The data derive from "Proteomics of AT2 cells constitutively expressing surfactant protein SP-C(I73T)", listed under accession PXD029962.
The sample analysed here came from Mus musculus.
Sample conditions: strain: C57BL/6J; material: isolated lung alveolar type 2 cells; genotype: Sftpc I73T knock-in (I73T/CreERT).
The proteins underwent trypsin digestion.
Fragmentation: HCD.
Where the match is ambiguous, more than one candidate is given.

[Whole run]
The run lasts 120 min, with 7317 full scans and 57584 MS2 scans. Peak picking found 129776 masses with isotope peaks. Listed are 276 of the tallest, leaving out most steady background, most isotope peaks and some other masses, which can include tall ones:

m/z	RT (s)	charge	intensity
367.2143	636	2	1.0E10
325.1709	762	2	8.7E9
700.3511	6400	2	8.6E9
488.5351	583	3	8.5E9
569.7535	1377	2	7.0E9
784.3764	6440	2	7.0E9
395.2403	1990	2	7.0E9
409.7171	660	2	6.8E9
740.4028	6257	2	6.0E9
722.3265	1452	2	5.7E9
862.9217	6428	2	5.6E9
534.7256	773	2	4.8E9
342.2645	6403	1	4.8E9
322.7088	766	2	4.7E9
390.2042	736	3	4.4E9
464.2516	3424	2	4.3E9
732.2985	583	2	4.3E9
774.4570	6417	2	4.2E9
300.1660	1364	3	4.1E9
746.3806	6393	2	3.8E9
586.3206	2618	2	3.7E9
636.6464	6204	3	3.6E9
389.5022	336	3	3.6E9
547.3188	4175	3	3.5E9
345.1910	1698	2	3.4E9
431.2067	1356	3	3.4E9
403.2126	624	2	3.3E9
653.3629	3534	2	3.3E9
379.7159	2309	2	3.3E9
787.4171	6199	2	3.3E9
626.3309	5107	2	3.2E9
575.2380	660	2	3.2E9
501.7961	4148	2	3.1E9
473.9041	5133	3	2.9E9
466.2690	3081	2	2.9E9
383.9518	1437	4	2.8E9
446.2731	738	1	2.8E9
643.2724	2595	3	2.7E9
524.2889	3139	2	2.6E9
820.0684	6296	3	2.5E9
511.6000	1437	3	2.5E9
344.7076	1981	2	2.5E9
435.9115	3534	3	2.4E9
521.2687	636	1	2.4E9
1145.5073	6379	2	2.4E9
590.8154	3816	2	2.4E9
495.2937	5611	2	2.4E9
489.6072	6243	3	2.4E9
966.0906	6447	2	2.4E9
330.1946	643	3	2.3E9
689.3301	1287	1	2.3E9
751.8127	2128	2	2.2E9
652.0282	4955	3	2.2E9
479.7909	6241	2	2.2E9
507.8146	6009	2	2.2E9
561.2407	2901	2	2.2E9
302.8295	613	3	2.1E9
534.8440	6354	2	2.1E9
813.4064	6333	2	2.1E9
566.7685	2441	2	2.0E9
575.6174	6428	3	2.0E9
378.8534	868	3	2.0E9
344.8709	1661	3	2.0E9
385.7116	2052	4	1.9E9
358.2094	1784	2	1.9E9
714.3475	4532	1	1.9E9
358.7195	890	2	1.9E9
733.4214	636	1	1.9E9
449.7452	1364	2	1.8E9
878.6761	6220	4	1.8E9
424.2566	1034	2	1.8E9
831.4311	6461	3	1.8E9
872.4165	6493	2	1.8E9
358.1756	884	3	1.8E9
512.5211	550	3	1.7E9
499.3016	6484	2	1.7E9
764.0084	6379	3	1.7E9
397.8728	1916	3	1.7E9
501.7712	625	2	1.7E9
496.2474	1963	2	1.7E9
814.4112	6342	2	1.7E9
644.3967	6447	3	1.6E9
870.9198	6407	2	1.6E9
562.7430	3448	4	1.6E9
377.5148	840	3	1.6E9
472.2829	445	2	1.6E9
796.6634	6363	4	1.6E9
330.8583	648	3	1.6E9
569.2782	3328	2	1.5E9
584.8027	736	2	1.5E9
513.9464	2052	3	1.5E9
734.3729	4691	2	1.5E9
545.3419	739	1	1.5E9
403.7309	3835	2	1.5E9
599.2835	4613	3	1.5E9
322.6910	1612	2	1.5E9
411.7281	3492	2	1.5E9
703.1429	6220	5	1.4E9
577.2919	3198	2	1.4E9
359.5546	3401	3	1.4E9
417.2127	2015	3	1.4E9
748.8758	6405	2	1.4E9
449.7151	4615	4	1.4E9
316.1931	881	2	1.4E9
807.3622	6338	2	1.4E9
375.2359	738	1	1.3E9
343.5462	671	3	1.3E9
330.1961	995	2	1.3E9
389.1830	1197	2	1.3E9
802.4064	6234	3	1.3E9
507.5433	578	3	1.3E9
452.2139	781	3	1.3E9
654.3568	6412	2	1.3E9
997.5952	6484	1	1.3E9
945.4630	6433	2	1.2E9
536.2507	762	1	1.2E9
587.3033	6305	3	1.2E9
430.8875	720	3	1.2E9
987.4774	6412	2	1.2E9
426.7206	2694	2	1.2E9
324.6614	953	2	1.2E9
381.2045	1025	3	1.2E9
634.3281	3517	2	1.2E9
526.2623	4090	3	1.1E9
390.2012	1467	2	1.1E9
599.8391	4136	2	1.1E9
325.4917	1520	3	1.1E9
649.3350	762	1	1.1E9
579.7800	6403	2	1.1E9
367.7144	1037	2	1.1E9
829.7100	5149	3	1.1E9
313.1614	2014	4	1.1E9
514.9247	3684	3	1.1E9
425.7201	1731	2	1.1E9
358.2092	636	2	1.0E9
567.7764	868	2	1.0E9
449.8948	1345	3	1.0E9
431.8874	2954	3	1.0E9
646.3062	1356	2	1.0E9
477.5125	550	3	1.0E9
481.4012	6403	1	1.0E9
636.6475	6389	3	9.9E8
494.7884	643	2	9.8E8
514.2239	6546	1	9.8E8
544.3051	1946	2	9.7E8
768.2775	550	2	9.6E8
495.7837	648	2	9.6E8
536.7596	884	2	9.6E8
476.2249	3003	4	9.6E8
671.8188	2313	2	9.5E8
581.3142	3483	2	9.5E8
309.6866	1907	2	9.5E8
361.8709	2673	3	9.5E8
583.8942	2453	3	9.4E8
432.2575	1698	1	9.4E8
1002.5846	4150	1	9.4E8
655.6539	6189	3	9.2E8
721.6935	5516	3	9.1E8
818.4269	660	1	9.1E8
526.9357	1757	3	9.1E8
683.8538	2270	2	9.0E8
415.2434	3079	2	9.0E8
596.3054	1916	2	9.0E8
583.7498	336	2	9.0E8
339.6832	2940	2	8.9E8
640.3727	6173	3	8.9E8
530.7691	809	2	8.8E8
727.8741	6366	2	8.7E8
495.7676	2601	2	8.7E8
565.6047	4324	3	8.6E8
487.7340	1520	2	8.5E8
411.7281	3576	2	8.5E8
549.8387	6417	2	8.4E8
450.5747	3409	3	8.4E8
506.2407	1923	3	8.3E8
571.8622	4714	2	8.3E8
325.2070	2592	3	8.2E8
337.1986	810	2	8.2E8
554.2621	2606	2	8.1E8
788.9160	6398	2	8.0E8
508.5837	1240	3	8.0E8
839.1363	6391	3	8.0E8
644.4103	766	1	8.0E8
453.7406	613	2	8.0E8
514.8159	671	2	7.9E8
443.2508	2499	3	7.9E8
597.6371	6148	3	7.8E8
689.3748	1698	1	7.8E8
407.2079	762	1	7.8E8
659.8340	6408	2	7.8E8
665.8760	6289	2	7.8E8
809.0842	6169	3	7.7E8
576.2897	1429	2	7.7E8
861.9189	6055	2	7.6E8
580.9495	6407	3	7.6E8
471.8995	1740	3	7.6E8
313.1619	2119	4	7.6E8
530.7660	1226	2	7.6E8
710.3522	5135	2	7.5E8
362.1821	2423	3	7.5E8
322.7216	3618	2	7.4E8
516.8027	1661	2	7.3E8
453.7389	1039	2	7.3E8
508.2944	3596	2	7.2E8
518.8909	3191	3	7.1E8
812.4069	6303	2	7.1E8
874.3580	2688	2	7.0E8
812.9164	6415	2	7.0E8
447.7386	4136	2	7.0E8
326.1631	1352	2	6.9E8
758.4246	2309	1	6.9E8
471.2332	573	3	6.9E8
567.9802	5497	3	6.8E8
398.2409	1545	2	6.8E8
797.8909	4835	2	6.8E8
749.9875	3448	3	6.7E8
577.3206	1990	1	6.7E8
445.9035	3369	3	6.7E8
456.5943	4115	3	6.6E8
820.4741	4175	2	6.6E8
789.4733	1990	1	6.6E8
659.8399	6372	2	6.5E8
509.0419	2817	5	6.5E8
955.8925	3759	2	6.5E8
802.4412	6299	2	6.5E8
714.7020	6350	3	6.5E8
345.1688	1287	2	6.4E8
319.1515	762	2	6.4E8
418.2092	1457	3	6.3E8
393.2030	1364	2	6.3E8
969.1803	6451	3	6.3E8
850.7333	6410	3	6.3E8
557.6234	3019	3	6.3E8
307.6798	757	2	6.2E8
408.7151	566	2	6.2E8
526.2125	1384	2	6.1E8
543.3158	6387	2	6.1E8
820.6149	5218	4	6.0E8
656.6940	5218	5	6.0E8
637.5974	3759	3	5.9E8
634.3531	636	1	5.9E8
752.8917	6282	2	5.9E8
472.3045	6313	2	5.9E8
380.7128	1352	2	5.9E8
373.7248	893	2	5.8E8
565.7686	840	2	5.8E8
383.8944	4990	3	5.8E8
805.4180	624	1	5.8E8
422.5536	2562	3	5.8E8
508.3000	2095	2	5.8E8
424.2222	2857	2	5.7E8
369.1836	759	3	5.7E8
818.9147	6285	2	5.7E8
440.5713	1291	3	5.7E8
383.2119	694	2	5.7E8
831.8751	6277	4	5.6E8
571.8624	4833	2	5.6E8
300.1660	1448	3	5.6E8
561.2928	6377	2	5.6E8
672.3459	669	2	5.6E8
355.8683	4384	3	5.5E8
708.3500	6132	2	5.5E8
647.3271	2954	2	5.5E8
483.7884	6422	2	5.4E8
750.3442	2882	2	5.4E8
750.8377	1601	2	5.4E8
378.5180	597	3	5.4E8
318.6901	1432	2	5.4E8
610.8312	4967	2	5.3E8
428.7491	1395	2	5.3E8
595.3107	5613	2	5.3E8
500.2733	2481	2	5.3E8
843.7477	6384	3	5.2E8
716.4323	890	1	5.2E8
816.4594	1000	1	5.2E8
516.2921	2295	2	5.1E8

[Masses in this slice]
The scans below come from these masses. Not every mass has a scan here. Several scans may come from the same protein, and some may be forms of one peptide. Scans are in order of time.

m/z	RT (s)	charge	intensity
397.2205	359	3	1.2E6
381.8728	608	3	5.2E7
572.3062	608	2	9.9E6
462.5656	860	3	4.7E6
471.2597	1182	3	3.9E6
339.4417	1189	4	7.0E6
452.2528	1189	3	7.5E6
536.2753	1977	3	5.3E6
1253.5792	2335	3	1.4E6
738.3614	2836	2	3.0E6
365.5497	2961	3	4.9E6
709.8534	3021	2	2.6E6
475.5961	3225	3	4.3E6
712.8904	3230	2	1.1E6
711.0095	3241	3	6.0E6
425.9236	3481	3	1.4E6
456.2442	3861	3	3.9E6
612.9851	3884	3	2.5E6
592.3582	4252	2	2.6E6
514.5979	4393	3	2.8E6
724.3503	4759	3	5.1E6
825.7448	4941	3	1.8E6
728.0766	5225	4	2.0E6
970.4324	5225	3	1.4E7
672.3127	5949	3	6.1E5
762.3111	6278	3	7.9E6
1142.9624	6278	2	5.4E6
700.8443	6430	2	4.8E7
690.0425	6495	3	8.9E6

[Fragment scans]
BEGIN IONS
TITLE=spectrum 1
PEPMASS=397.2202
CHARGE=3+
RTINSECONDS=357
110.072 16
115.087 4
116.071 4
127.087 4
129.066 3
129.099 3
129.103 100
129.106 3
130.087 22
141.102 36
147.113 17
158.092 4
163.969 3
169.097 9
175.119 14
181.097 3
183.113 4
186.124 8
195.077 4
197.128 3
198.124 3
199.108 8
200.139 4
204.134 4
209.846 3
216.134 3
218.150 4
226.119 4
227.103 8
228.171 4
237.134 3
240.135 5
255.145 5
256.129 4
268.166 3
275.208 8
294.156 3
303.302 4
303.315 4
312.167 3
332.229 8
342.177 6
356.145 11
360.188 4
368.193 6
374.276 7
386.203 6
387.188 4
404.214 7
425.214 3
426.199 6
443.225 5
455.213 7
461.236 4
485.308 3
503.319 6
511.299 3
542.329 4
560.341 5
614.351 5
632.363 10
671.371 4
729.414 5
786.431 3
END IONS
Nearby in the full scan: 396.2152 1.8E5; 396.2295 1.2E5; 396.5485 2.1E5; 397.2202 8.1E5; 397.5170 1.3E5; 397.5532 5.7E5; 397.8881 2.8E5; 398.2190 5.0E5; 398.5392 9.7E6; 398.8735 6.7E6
Ion assignments: 129.103: y1-H2O; 130.087: y1-NH3; 147.113: y1; 356.145: int(PEE); 632.363: y5; 275.208: y2; 186.124: b1; 455.213: int(PEEV); 374.276: y3; 503.319: y4; 342.177: b3-H2O; 255.145: b2-H2O; 443.225: b4-H2O; 729.414: y6; 614.351: y5-H2O; 360.188: b3; 256.129: b2-NH3; 461.236: b4; 485.308: y4-H2O
Possible identities:
1) (+57.02)-KSSTPEEVKK, tentative
2) K(+57.02)SSTPEEVKK, doubtful
Same sequence; the site is what is uncertain.

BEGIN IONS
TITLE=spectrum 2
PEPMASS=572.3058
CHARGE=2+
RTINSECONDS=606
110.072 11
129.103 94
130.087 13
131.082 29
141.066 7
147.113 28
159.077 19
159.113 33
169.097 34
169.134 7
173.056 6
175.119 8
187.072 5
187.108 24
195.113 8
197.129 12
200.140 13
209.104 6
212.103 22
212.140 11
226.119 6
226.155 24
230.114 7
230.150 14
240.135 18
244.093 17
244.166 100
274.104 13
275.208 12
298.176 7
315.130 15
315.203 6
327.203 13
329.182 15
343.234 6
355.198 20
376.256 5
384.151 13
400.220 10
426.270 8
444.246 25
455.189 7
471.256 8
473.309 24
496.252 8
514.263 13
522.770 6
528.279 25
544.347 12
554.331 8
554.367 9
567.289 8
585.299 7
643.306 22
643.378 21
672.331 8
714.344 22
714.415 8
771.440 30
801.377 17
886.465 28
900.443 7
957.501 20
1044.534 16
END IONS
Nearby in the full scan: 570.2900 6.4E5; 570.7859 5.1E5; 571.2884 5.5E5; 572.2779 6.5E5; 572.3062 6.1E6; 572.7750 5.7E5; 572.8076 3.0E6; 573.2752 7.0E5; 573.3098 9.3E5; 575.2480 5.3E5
Ion assignments: 244.166: y2; 129.103: y1-H2O; 169.097: b2-H2O; 159.113: a2; 771.440: y8; 131.082: int(SA-CO); 147.113: y1; 886.465: y9; 444.246: y4; 187.108: b2; 226.155: y2-H2O; 643.378: y6; 355.198: y3-H2O; 957.501: y10; 159.077: int(SA); 240.135: b3-H2O; 244.093: int(ADG); 1044.534: y11; 329.182: int(KAE); 315.130: int(ADGA); 230.150: a3; 200.140: int(AK); 274.104: int(SAD); 130.087: y1-NH3; 400.220: int(AKAE); 714.415: y7; 554.331: y5-H2O; 900.443: b10; 141.066: int(SA-H2O); 522.770: y11 2+; 173.056: int(DG); 187.072: int(AD)
Possible identities:
1) VSADGAAKAEPK, confident

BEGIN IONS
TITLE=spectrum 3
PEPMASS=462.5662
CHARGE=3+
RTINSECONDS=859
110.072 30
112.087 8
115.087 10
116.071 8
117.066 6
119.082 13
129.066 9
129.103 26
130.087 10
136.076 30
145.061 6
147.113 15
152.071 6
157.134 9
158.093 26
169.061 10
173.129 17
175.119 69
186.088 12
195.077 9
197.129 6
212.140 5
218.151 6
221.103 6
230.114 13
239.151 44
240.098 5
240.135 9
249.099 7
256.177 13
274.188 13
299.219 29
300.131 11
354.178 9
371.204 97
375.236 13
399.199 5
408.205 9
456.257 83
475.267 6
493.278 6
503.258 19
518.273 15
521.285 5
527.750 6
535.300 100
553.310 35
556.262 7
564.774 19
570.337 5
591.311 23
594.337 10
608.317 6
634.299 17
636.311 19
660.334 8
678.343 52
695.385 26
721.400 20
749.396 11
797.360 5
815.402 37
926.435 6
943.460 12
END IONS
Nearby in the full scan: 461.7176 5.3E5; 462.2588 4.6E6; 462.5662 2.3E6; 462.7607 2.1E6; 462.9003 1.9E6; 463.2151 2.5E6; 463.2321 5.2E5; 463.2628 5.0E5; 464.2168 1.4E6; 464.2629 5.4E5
Ion assignments: 175.119: y1; 678.343: y6; 815.402: y7; 110.072: H immonium; 158.093: y1-NH3; 591.311: y5; 564.774: y10 2+; 375.236: y3; 943.460: y8; 408.205: y7 2+; 240.135: b3-H2O; 112.087: R-NH3 immonium; 660.334: y6-H2O; 556.262: y10-NH3 2+; 117.066: a2; 926.435: y8-NH3; 145.061: b2; 527.750: y9-NH3 2+; 399.199: y7-H2O 2+
Possible identities:
1) GSLGQQHSSESLR, confident

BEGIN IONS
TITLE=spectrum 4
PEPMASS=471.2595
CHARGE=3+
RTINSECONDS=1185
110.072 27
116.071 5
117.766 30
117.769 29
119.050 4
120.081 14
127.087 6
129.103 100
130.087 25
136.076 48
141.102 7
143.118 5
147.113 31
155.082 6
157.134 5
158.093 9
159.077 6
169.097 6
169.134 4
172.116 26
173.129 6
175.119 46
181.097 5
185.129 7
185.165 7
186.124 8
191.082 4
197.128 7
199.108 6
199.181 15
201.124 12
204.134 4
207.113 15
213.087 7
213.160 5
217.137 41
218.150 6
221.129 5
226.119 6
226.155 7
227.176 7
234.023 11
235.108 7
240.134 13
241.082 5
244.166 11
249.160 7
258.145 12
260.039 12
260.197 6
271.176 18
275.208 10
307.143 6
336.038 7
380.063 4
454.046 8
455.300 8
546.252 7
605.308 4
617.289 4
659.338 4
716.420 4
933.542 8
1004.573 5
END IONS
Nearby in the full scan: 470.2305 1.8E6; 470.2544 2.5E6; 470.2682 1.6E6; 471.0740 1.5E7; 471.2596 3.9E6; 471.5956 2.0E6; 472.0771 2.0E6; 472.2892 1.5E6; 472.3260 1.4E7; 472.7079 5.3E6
Ion assignments: 129.103: y1-H2O; 136.076: Y immonium; 217.137: a2; 147.113: y1; 130.087: y1-NH3; 275.208: y2; 933.542: y8; 1004.573: y9
Possible identities:
1) MIYASSK(+57.02)DAIKK, doubtful

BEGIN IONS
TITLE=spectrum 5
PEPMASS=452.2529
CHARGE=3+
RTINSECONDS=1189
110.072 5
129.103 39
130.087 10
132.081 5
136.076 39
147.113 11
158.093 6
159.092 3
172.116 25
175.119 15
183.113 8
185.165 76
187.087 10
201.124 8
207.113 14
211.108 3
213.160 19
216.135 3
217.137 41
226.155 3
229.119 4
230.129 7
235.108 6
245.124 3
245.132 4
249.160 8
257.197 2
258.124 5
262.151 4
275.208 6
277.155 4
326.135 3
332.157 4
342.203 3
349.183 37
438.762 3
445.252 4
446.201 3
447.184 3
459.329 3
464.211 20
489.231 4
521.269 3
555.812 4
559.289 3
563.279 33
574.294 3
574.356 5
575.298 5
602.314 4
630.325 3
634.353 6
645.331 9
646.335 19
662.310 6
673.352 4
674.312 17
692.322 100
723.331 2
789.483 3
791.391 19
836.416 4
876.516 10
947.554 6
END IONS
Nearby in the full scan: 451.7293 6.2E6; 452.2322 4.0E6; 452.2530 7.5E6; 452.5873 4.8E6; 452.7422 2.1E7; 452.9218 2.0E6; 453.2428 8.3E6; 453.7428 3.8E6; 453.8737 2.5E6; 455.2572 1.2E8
Ion assignments: 217.137: a2; 129.103: y1-H2O; 136.076: Y immonium; 147.113: y1; 876.516: y8; 130.087: y1-NH3; 947.554: y9; 275.208: y2; 574.356: y5; 555.812: y10 2+; 245.132: b2; 438.762: y8 2+; 789.483: y7; 459.329: y4; 257.197: y2-H2O
Possible identities:
1) MIYASSKDAIKK, confident

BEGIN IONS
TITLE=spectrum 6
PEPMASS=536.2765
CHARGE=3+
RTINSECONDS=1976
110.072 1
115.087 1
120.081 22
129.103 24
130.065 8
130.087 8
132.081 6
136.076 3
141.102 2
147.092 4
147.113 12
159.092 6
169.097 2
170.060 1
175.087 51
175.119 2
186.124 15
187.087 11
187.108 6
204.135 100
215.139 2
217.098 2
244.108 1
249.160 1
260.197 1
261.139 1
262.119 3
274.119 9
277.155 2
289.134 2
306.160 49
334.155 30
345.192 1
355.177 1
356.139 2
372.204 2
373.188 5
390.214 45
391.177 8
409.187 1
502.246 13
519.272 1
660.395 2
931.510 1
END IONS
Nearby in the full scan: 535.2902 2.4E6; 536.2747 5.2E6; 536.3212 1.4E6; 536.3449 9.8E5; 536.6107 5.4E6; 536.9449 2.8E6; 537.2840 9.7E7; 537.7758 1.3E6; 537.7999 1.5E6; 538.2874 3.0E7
Ion assignments: 129.103: y1-H2O; 147.113: y1; 130.087: y1-NH3; 136.076: Y immonium; 215.139: a2
Possible identities:
1) IETQDTGRPLEGYK, tentative
2) WLDFGEVATQEALK, doubtful
The fragments do not clearly separate these candidates.

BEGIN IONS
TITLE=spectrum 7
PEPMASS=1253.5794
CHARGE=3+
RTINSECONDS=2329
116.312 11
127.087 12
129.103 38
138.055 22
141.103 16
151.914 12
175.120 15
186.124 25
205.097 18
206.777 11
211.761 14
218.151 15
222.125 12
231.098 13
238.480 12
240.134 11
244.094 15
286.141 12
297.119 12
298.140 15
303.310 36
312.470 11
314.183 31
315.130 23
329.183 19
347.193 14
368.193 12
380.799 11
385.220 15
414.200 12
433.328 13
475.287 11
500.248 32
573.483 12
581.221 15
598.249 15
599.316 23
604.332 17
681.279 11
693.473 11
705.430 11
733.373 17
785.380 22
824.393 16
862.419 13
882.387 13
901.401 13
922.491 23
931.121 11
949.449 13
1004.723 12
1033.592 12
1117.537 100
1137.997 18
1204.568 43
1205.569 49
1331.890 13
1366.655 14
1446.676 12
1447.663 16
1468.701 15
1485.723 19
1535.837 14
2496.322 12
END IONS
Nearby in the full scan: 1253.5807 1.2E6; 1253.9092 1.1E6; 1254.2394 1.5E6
Ion assignments: 1117.537: y10; 1205.569: y11 13C; 1204.568: y11; 129.103: y1-H2O; 500.248: b5; 314.183: b3; 186.124: b2; 315.130: int(QAD); 599.316: b6; 785.380: b8; 1485.723: b14; 329.183: y3-H2O; 604.332: y5; 733.373: y6; 298.140: int(PAE); 218.151: y2; 598.249: int(PAENGE); 385.220: b4; 1468.701: b14-NH3; 244.094: int(DQ); 347.193: y3; 862.419: y7; 231.098: int(TE); 949.449: y8; 286.141: int(ADV); 368.193: b4-NH3; 414.200: int(QADV); 1446.676: y13; 475.287: y4
Possible identities:
1) GKQADVADQQTTELPAENGETENQSPASEEEKEAK, confident

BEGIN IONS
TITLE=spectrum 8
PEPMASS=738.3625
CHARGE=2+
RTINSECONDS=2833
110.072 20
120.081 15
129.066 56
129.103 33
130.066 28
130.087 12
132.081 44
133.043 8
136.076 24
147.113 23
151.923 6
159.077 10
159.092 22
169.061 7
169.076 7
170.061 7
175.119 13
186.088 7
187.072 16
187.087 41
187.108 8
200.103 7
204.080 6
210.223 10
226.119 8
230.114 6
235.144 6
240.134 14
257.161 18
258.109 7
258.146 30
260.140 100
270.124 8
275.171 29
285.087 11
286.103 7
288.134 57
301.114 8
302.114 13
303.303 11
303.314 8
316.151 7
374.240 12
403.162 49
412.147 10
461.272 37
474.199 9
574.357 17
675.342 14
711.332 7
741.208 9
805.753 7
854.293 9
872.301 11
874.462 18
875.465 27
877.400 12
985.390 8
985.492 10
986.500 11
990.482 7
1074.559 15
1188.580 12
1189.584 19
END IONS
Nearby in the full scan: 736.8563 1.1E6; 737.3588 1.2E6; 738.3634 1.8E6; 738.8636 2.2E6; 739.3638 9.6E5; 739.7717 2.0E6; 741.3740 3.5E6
Ion assignments: 260.140: a2; 288.134: b2; 403.162: b3; 461.272: y4; 129.103: y1-H2O; 258.146: y2-NH3; 275.171: y2; 147.113: y1; 159.092: W immonium; 257.161: y2-H2O; 874.462: y8; 574.357: y5; 187.072: int(DA); 302.114: int(WD); 1188.580: y11; 130.087: y1-NH3; 374.240: y3; 986.500: y9-NH3 13C; 159.077: int(DA-CO); 985.492: y9-NH3; 474.199: b4; 187.108: int(SV); 270.124: b2-H2O; 301.114: int(GQD); 186.088: int(QG); 200.103: int(AQ); 316.151: int(DIS)
Possible identities:
1) TWDAQGQDISVQK, confident

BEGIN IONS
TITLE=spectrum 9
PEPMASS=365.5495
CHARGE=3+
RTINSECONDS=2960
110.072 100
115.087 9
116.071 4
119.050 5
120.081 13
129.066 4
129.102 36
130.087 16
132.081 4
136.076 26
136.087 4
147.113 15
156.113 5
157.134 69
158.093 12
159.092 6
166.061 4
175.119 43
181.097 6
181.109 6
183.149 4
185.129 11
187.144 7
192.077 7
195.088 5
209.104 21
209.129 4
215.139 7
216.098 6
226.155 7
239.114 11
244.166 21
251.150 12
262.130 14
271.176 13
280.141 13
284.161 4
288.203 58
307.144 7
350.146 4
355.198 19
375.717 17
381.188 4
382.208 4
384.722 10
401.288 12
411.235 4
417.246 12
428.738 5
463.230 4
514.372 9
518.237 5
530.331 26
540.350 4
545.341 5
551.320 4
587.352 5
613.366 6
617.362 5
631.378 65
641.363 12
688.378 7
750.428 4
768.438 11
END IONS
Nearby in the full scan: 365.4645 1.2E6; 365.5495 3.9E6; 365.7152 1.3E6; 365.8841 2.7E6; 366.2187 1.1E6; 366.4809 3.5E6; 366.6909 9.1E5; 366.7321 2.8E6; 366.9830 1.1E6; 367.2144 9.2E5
Ion assignments: 110.072: H immonium; 157.134: a2; 631.378: y5; 288.203: y2; 175.119: y1; 530.331: y4; 209.104: int(AH); 375.717: y6-H2O 2+; 280.141: int(AAH); 271.176: y2-NH3; 417.246: y3; 158.093: y1-NH3; 768.438: y6; 185.129: b2; 239.114: int(HT); 384.722: y6 2+; 187.144: int(TL-CO); 215.139: int(TL); 613.366: y5-H2O; 181.109: int(AH-CO); 411.235: y7-H2O 2+; 750.428: y6-H2O; 381.188: int(AAHT); 209.129: y3 2+
Possible identities:
1) ALAAHTLELR, confident

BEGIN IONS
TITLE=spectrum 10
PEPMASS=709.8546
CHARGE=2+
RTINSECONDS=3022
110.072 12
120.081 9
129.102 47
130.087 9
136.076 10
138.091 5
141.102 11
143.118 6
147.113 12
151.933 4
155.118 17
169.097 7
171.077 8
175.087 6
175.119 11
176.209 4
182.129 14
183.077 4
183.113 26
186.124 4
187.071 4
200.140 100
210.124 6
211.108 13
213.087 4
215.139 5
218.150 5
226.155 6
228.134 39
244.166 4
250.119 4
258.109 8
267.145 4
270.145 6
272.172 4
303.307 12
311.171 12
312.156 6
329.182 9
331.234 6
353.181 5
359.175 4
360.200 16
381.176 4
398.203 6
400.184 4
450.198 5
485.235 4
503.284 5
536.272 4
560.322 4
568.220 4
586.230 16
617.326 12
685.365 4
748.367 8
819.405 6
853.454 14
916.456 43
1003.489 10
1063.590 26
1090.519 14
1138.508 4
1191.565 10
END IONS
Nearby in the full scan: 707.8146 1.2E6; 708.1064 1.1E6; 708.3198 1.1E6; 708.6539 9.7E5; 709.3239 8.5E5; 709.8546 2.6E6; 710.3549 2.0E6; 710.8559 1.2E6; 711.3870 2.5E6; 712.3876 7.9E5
Ion assignments: 200.140: a2; 129.102: y1-H2O; 916.456: y9; 228.134: b2; 586.230: int(PAMNGD); 1090.519: y11; 211.108: b2-NH3; 617.326: y6; 311.171: b3-H2O; 147.113: y1; 141.102: int(PA-CO); 1003.489: y10; 1191.565: y12; 130.087: y1-NH3; 329.182: b3; 748.367: y7; 169.097: int(PA); 210.124: b2-H2O; 819.405: y8; 331.234: y3; 398.203: b4-H2O; 312.156: b3-NH3; 218.150: y2; 503.284: y5; 215.139: int(LT); 400.184: int(NGDL); 485.235: b5-H2O
Possible identities:
1) NLTSSPAMNGDLAK, confident

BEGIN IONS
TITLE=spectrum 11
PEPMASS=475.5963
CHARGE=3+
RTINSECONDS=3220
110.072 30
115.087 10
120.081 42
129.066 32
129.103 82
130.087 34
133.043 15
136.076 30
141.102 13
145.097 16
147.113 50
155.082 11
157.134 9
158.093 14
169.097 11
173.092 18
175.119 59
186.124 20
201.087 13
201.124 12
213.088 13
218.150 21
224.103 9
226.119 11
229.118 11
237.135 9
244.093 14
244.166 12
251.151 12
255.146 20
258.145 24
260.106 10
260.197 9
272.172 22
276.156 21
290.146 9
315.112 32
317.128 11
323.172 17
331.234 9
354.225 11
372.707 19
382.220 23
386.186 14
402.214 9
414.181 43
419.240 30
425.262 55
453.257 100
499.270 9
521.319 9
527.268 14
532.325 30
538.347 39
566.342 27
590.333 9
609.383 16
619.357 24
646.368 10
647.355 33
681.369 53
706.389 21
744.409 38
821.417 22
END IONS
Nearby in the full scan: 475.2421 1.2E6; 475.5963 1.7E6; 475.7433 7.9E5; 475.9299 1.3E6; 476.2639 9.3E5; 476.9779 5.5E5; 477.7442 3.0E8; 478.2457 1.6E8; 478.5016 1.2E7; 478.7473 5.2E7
Ion assignments: 453.257: b5; 129.103: y1-H2O; 425.262: a5; 681.369: b7; 147.113: y1; 414.181: int(PGC(+57.02)V); 538.347: a6; 744.409: y7; 130.087: y1-NH3; 647.355: y6; 315.112: int(PGC(+57.02)); 566.342: b6; 382.220: b4; 218.150: y2; 372.707: y7 2+; 133.043: C(cam) immonium; 527.268: int(PGC(+57.02)VI); 201.124: y2-NH3; 317.128: int(GC(+57.02)V); 354.225: a4; 226.119: int(PGA); 331.234: y3; 590.333: y5; 237.135: b2-NH3
Possible identities:
1) RPGAALDPGC(+57.02)VIAK, confident

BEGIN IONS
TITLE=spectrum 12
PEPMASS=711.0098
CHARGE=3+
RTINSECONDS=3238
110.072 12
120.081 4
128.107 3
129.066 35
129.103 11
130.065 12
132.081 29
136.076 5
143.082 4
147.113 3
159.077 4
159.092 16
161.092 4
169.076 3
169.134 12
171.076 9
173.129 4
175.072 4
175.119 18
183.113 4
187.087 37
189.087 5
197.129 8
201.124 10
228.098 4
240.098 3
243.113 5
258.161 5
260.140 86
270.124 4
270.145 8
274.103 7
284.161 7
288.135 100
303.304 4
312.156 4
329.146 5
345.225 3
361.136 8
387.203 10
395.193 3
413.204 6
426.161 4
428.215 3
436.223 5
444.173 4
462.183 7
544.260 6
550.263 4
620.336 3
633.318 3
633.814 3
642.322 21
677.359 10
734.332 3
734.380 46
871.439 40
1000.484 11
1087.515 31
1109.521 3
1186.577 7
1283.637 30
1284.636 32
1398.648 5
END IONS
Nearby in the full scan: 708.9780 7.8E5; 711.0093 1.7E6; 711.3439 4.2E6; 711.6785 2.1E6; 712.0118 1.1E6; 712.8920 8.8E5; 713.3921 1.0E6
Ion assignments: 288.135: b2; 260.140: a2; 734.380: y8; 871.439: y9; 1284.636: y13 13C; 1087.515: y11; 1283.637: y13; 642.322: y13 2+; 175.119: y1; 159.092: W immonium; 169.134: int(PV-CO); 110.072: H immonium; 1000.484: y10; 387.203: b3; 677.359: y7; 201.124: int(VT); 171.076: int(TS-H2O); 197.129: int(PV); 361.136: int(SSAD); 274.103: int(SAD); 284.161: int(PVS); 1186.577: y12; 413.204: int(PVSE); 544.260: y11 2+; 436.223: y9 2+; 189.087: int(TS); 550.263: int(PVSEH); 183.113: int(VT-H2O); 173.129: int(VT-CO); 175.072: int(SS); 159.077: int(SA); 270.124: b2-H2O; 161.092: int(TS-CO); 312.156: int(DPV); 620.336: y6; 633.814: y13-NH3 2+; 345.225: y3; 633.318: y13-H2O 2+
Possible identities:
1) TWVTSSADPVSEHGGSTSAVR, confident

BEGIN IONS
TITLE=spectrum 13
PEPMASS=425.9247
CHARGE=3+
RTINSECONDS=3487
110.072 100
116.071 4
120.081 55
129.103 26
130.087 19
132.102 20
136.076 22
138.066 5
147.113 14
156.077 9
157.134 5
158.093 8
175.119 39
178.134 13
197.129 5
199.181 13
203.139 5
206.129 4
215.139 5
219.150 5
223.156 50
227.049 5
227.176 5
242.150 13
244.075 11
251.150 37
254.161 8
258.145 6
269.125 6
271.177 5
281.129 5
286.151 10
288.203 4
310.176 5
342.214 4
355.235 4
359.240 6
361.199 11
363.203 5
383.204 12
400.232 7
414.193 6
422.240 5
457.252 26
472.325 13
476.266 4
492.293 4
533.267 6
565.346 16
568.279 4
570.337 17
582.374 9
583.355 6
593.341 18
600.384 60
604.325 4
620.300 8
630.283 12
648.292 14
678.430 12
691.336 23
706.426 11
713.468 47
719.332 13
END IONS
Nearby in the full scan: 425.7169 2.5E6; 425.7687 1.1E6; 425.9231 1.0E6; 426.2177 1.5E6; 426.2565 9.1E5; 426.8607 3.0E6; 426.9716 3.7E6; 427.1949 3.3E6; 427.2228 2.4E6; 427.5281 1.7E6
Ion assignments: 175.119: y1; 457.252: y4; 593.341: b5; 570.337: y5; 565.346: y10-NH3 2+; 678.430: a6; 383.204: b3; 706.426: b6; 286.151: b2; 158.093: y1-NH3; 400.232: y3; 269.125: b2-NH3; 342.214: y6 2+
Possible identities:
1) ERPPLILGPQR, confident

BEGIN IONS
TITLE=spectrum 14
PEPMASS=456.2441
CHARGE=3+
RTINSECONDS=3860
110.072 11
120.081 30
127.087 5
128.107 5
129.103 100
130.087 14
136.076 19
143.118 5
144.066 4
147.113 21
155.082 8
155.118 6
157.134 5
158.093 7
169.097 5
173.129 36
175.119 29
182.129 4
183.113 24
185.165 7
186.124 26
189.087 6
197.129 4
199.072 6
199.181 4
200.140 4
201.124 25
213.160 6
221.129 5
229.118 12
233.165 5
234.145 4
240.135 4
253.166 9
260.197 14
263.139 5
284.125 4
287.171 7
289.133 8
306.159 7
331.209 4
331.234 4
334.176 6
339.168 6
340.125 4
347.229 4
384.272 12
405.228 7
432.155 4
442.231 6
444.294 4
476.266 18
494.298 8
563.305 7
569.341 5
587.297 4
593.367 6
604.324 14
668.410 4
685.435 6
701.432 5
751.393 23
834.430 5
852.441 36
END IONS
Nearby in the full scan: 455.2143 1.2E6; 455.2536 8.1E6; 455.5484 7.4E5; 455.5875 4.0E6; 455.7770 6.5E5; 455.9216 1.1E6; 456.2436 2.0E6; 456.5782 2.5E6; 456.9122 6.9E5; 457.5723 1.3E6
Ion assignments: 852.441: y7; 120.081: F immonium; 175.119: y1; 201.124: a2; 751.393: y6; 476.266: y4; 604.324: y5; 229.118: b2; 289.133: y2-NH3; 158.093: y1-NH3; 306.159: y2; 405.228: y3; 287.171: int(TGK); 834.430: y7-H2O; 587.297: y5-NH3
Possible identities:
1) LDTGKTFQAVMR, confident

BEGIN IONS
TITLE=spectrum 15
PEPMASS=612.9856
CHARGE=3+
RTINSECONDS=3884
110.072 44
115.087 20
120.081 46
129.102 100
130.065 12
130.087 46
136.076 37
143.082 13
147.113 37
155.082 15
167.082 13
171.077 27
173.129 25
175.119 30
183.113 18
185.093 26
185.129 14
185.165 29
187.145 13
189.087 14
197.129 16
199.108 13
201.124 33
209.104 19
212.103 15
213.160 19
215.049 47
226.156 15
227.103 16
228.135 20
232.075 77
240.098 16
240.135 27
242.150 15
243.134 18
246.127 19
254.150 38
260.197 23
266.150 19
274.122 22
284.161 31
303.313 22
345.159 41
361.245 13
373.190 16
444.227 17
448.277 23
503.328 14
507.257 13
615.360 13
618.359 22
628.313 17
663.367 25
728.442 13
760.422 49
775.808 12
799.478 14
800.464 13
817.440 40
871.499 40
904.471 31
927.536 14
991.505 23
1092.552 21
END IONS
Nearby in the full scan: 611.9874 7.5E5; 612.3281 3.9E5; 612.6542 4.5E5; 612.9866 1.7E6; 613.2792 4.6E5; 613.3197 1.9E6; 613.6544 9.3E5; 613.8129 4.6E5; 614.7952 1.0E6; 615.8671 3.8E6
Ion assignments: 129.102: y1-H2O; 232.075: b2; 760.422: y7; 130.087: y1-NH3; 345.159: b3; 817.440: y8; 147.113: y1; 904.471: y9; 663.367: y6; 260.197: y2; 448.277: y4; 991.505: y10; 1092.552: y11; 628.313: b6-H2O; 444.227: b4; 373.190: int(C(+57.02)LV); 361.245: y3
Possible identities:
1) AC(+57.02)LVTTVTSSGPSQSTIK, confident

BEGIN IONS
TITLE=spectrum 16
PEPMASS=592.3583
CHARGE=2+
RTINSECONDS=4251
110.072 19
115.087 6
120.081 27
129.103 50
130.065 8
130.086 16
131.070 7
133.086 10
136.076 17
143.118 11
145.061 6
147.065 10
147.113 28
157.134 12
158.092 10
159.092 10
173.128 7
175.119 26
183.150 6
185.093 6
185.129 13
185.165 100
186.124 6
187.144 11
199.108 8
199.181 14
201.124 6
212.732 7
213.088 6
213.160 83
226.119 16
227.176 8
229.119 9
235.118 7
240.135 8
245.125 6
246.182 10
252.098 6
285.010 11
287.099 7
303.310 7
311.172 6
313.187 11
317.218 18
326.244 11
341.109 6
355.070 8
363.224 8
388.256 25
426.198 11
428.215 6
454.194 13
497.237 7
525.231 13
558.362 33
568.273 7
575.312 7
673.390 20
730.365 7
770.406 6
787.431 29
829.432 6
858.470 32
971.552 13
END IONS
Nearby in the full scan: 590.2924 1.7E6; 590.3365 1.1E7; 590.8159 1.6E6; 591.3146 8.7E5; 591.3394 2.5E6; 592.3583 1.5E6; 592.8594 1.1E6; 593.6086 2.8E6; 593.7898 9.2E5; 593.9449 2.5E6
Ion assignments: 185.165: a2; 213.160: b2; 129.103: y1-H2O; 558.362: y6; 858.470: y9; 787.431: y8; 147.113: y1; 388.256: y4; 673.390: y7; 317.218: y3; 130.086: y1-NH3; 199.181: int(LI-CO); 185.129: int(IA); 971.552: y10; 157.134: int(IA-CO); 326.244: b3; 313.187: int(GIAA); 246.182: y2; 227.176: int(LI); 287.099: int(NN(+0.98)G); 770.406: y8-NH3
Possible identities:
1) VLIANN(+0.98)GIAAVK, confident

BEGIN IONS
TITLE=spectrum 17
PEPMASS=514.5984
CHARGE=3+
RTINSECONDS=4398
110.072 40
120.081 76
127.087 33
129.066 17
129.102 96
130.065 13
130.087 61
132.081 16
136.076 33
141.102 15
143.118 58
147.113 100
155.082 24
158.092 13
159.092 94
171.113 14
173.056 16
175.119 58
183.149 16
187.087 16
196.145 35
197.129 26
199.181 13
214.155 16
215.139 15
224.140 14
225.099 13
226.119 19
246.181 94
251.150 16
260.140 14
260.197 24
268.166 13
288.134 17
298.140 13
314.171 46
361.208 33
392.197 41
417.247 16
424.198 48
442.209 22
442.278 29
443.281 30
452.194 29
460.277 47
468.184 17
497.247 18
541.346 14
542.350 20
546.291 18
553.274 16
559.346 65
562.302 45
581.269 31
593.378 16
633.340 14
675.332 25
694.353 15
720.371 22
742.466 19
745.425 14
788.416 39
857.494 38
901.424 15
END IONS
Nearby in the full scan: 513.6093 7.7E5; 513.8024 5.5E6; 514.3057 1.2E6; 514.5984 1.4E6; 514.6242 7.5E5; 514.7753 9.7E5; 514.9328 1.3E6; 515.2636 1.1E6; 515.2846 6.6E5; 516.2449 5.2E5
Ion assignments: 147.113: y1; 129.102: y1-H2O; 130.087: y1-NH3; 562.302: y6; 392.197: y4; 110.072: H immonium; 581.269: b6; 720.371: y8; 468.184: b5; 553.274: a6; 173.056: b2; 694.353: b7; 633.340: y7
Possible identities:
1) DGASHLIQSAGLGGMK, confident

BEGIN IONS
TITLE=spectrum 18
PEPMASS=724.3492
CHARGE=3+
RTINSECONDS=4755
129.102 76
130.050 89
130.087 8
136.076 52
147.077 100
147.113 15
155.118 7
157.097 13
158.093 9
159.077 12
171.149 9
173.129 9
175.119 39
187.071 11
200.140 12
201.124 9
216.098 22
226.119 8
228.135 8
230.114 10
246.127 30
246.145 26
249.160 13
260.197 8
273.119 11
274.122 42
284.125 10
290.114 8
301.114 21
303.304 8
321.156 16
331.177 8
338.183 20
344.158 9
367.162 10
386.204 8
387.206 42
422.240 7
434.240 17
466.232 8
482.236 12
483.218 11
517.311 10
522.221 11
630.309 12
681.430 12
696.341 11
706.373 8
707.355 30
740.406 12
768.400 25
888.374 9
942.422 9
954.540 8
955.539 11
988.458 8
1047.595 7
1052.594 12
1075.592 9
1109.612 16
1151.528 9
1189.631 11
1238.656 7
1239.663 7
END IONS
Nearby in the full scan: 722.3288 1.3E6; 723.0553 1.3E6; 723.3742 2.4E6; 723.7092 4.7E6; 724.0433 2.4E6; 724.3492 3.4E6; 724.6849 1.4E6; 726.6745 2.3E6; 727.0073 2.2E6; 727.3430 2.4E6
Ion assignments: no ion series assigned
Possible identities: unknown

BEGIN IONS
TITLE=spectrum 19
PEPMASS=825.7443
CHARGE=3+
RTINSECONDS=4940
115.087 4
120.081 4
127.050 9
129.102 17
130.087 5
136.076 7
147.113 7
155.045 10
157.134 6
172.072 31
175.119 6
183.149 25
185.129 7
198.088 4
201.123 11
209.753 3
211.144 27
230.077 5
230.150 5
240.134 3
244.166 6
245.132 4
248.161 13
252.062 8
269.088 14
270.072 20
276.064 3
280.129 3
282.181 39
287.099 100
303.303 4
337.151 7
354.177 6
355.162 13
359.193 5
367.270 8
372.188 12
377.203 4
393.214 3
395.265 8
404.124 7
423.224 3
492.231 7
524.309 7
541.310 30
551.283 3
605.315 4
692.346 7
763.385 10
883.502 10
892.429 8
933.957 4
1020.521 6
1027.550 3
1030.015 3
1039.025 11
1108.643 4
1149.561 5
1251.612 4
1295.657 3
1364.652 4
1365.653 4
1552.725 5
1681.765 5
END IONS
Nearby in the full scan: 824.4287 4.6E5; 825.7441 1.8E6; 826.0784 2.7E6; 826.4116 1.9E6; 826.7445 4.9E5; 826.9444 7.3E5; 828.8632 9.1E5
Ion assignments: 287.099: b3; 282.181: int(PLA); 172.072: b2; 211.144: int(IP); 183.149: int(IP-CO); 270.072: b3-NH3; 129.102: y1-H2O; 269.088: b3-H2O; 248.161: y2; 201.123: int(SL); 763.385: y7; 155.045: b2-NH3; 395.265: int(IPLA); 892.429: y8; 692.346: y6; 147.113: y1; 492.231: y4; 524.309: int(PLALE); 185.129: int(LA); 1020.521: y9; 157.134: int(LA-CO); 359.193: y3-H2O; 230.077: int(ND); 130.087: y1-NH3; 1552.725: y14; 1681.765: y15; 230.150: y2-H2O; 1149.561: y10; 1365.653: y12 13C; 377.203: y3; 605.315: y5; 1364.652: y12; 1030.015: y19-NH3 2+
Possible identities:
1) GNDIPLALESTNTEKEASLDETK, confident

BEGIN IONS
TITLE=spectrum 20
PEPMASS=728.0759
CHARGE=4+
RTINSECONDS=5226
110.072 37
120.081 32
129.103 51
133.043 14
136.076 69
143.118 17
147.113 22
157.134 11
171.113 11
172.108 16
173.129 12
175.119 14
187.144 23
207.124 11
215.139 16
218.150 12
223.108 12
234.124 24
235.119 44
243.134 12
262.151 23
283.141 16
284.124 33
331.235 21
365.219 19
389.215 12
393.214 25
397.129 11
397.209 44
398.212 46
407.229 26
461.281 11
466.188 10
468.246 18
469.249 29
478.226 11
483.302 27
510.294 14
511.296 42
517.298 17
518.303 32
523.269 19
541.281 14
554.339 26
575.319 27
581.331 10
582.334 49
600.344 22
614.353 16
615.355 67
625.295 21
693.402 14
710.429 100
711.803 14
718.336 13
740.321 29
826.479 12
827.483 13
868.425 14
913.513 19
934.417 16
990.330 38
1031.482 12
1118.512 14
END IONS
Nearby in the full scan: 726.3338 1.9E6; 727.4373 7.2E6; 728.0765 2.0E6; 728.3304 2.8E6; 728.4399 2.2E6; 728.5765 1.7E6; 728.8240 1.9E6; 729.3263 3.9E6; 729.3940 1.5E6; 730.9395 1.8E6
Ion assignments: 136.076: Y immonium; 120.081: F immonium; 740.321: y6; 393.214: b4-NH3; 262.151: y2; 625.295: y5; 523.269: b5-H2O; 283.141: int(PGQ); 541.281: b5; 868.425: y7; 133.043: C(cam) immonium; 711.803: y12 2+; 1118.512: y9; 175.119: y1; 1031.482: y8; 478.226: y4
Possible identities:
1) QPAIMPGQSYGLEDGSC(+57.02)SYKDFSESR, fairly confident

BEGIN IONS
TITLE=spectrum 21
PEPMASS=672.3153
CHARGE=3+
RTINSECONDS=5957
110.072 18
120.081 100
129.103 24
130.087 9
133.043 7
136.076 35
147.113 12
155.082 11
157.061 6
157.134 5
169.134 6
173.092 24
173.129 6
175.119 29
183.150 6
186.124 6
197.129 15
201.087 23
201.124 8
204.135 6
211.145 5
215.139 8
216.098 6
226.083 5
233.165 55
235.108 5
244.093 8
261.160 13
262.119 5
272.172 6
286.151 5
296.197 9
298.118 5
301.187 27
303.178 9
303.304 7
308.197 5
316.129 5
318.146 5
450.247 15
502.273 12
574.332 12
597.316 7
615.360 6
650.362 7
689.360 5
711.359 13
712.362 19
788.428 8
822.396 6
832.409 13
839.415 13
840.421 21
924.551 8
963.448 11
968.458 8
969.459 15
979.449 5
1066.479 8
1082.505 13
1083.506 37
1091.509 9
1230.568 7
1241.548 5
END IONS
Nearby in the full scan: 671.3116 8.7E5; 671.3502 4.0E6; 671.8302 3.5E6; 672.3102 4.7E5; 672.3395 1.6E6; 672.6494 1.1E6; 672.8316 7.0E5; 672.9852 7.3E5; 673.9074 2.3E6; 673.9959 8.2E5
Ion assignments: 175.119: y1; 173.092: a2; 201.087: b2; 110.072: H immonium; 832.409: y8; 502.273: y5; 963.448: y9; 1091.509: y10; 133.043: C(cam) immonium; 615.360: y6
Possible identities:
1) AELAC(+57.02)LEHQMGC(+57.02)LGNVGR, fairly confident

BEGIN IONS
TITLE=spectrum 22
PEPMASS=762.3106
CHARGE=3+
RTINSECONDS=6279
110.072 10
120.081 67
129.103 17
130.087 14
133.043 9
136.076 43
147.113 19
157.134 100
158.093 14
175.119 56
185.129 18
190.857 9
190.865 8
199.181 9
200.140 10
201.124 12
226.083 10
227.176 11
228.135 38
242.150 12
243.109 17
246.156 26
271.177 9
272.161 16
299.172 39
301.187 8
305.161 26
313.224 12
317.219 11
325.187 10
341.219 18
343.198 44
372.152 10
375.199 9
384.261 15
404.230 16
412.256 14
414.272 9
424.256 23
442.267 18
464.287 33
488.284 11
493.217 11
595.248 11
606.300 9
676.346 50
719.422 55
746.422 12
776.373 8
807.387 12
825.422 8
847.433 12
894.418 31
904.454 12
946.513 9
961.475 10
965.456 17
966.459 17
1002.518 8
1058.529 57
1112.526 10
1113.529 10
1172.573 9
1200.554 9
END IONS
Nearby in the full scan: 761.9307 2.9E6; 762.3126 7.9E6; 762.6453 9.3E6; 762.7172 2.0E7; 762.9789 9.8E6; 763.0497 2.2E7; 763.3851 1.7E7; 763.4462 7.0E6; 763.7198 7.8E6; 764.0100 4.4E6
Ion assignments: 120.081: F immonium; 175.119: y1; 676.346: y6; 136.076: Y immonium; 894.418: y8; 246.156: y2; 966.459: y9 13C; 243.109: b2; 965.456: y9; 158.093: y1-NH3; 807.387: y7; 488.284: y4; 1113.529: y10 13C; 226.083: b2-NH3; 372.152: b3; 1112.526: y10; 375.199: y3; 133.043: C(cam) immonium
Possible identities:
1) NQESC(+57.02)GSC(+57.02)YSFASMGMLEAR, confident

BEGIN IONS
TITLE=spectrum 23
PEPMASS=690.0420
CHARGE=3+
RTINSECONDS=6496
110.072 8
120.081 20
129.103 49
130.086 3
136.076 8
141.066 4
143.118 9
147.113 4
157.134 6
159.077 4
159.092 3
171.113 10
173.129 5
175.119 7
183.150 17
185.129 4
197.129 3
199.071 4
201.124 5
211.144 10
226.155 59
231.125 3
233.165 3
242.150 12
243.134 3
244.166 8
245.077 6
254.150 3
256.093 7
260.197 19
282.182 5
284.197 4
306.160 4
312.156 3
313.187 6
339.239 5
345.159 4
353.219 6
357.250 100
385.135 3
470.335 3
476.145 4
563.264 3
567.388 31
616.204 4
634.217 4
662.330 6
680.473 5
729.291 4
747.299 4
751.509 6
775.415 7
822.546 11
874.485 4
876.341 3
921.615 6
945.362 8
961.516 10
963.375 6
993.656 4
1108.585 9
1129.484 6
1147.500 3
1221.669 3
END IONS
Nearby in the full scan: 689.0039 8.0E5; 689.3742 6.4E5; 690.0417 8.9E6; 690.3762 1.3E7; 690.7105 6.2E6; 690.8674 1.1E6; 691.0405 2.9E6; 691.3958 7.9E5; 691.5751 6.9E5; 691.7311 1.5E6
Ion assignments: 357.250: y3; 226.155: int(PK); 567.388: y5; 260.197: y2; 183.150: int(IP-CO); 242.150: int(AVA); 822.546: y8; 211.144: int(IP); 171.113: int(AV); 143.118: int(AV-CO); 945.362: b9-H2O; 256.093: b3-H2O; 245.077: int(DE); 751.509: y7; 921.615: y9; 157.134: int(AI-CO); 353.219: int(AAIP); 963.375: b9; 1129.484: b11-H2O; 313.187: int(AVAA); 201.124: int(SI); 680.473: y6; 282.182: int(AIP); 339.239: y3-H2O; 173.129: int(SI-CO); 284.197: y5 2+; 634.217: b6; 616.204: b6-H2O; 141.066: b2-H2O; 185.129: int(AI); 729.291: b7-H2O; 476.145: int(DEC(+57.02)A); 747.299: b7; 345.159: int(C(+57.02)AI); 159.077: b2; 385.135: b4-H2O; 1147.500: b11; 470.335: y4; 243.134: int(IE); 876.341: b8
Possible identities:
1) GTDEC(+57.02)AIESIAVAAIPIPKL, confident

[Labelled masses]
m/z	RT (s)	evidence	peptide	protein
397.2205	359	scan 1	(+57.02)-KSSTPEEVKK (only a guess)	Cfl1, if the peptide is right
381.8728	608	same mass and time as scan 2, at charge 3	VSADGAAKAEPK	Hmgn1
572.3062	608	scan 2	VSADGAAKAEPK	Hmgn1
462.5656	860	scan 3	GSLGQQHSSESLR	Ccdc187
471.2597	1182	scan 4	MIYASSK(+57.02)DAIKK (only a guess)	Cfl1 (or a close relative), if the peptide is right
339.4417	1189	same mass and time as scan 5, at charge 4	MIYASSKDAIKK	Cfl1 (or a close relative)
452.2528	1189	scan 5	MIYASSKDAIKK	Cfl1 (or a close relative)
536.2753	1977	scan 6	IETQDTGRPLEGYK (uncertain)	Ccdc187, if the peptide is right
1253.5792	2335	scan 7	GKQADVADQQTTELPAENGETENQSPASEEEKEAK	Hmgn1
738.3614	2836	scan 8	TWDAQGQDISVQK	Ccdc187
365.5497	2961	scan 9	ALAAHTLELR	Ccdc187
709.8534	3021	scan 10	NLTSSPAMNGDLAK	Tnks1bp1
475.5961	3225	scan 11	RPGAALDPGC(+57.02)VIAK	Acaca
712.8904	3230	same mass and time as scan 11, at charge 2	RPGAALDPGC(+57.02)VIAK	Acaca
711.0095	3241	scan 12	TWVTSSADPVSEHGGSTSAVR	Tnks1bp1
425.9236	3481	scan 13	ERPPLILGPQR	Ccdc187
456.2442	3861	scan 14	LDTGKTFQAVMR	Aco1
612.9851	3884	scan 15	AC(+57.02)LVTTVTSSGPSQSTIK	Wdr11
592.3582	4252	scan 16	VLIANN(+0.98)GIAAVK	Acaca (or a close relative)
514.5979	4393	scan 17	DGASHLIQSAGLGGMK	Slc12a7
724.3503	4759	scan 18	unassigned	-
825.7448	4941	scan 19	GNDIPLALESTNTEKEASLDETK	Huwe1
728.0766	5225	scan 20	QPAIMPGQSYGLEDGSC(+57.02)SYKDFSESR	Hnrnpl
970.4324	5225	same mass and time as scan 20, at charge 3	QPAIMPGQSYGLEDGSC(+57.02)SYKDFSESR	Hnrnpl
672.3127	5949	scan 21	AELAC(+57.02)LEHQMGC(+57.02)LGNVGR	Ccdc187
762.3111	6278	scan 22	NQESC(+57.02)GSC(+57.02)YSFASMGMLEAR	Ctsc
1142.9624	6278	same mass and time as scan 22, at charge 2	NQESC(+57.02)GSC(+57.02)YSFASMGMLEAR	Ctsc
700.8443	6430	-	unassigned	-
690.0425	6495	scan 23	GTDEC(+57.02)AIESIAVAAIPIPKL	Ctsc

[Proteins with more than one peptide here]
- Scans 2 and 7: 2 peptides of Non-histone chromosomal protein HMG-14 (Hmgn1, P18608). These scans cover residues 6-17 and 60-94 of its 96 residues.
- Scans 3, 8, 9, 13 and 21: 5 peptides of Coiled-coil domain containing 187 (Ccdc187, A0A2I3BPI0). These scans cover residues 142-152, 503-515, 620-632, 651-660 and 1188-1205 of its 2202 residues. Scan 6 may belong here too.
- Scans 10 and 12: 2 peptides of 182 kDa tankyrase-1-binding protein (Tnks1bp1, P58871). These scans cover residues 243-256 and 269-289 of its 1720 residues.
- Scans 11 and 16: 2 peptides of Acetyl-CoA carboxylase 1 (Acaca, Q5SWU9). These scans cover residues 120-131 and 803-816 of its 2345 residues. 1 of the peptides could also come from a close relative.
- Scans 22 and 23: 2 peptides of Dipeptidyl peptidase 1 (Ctsc, P97821). These scans cover residues 250-269 and 443-462 of its 462 residues.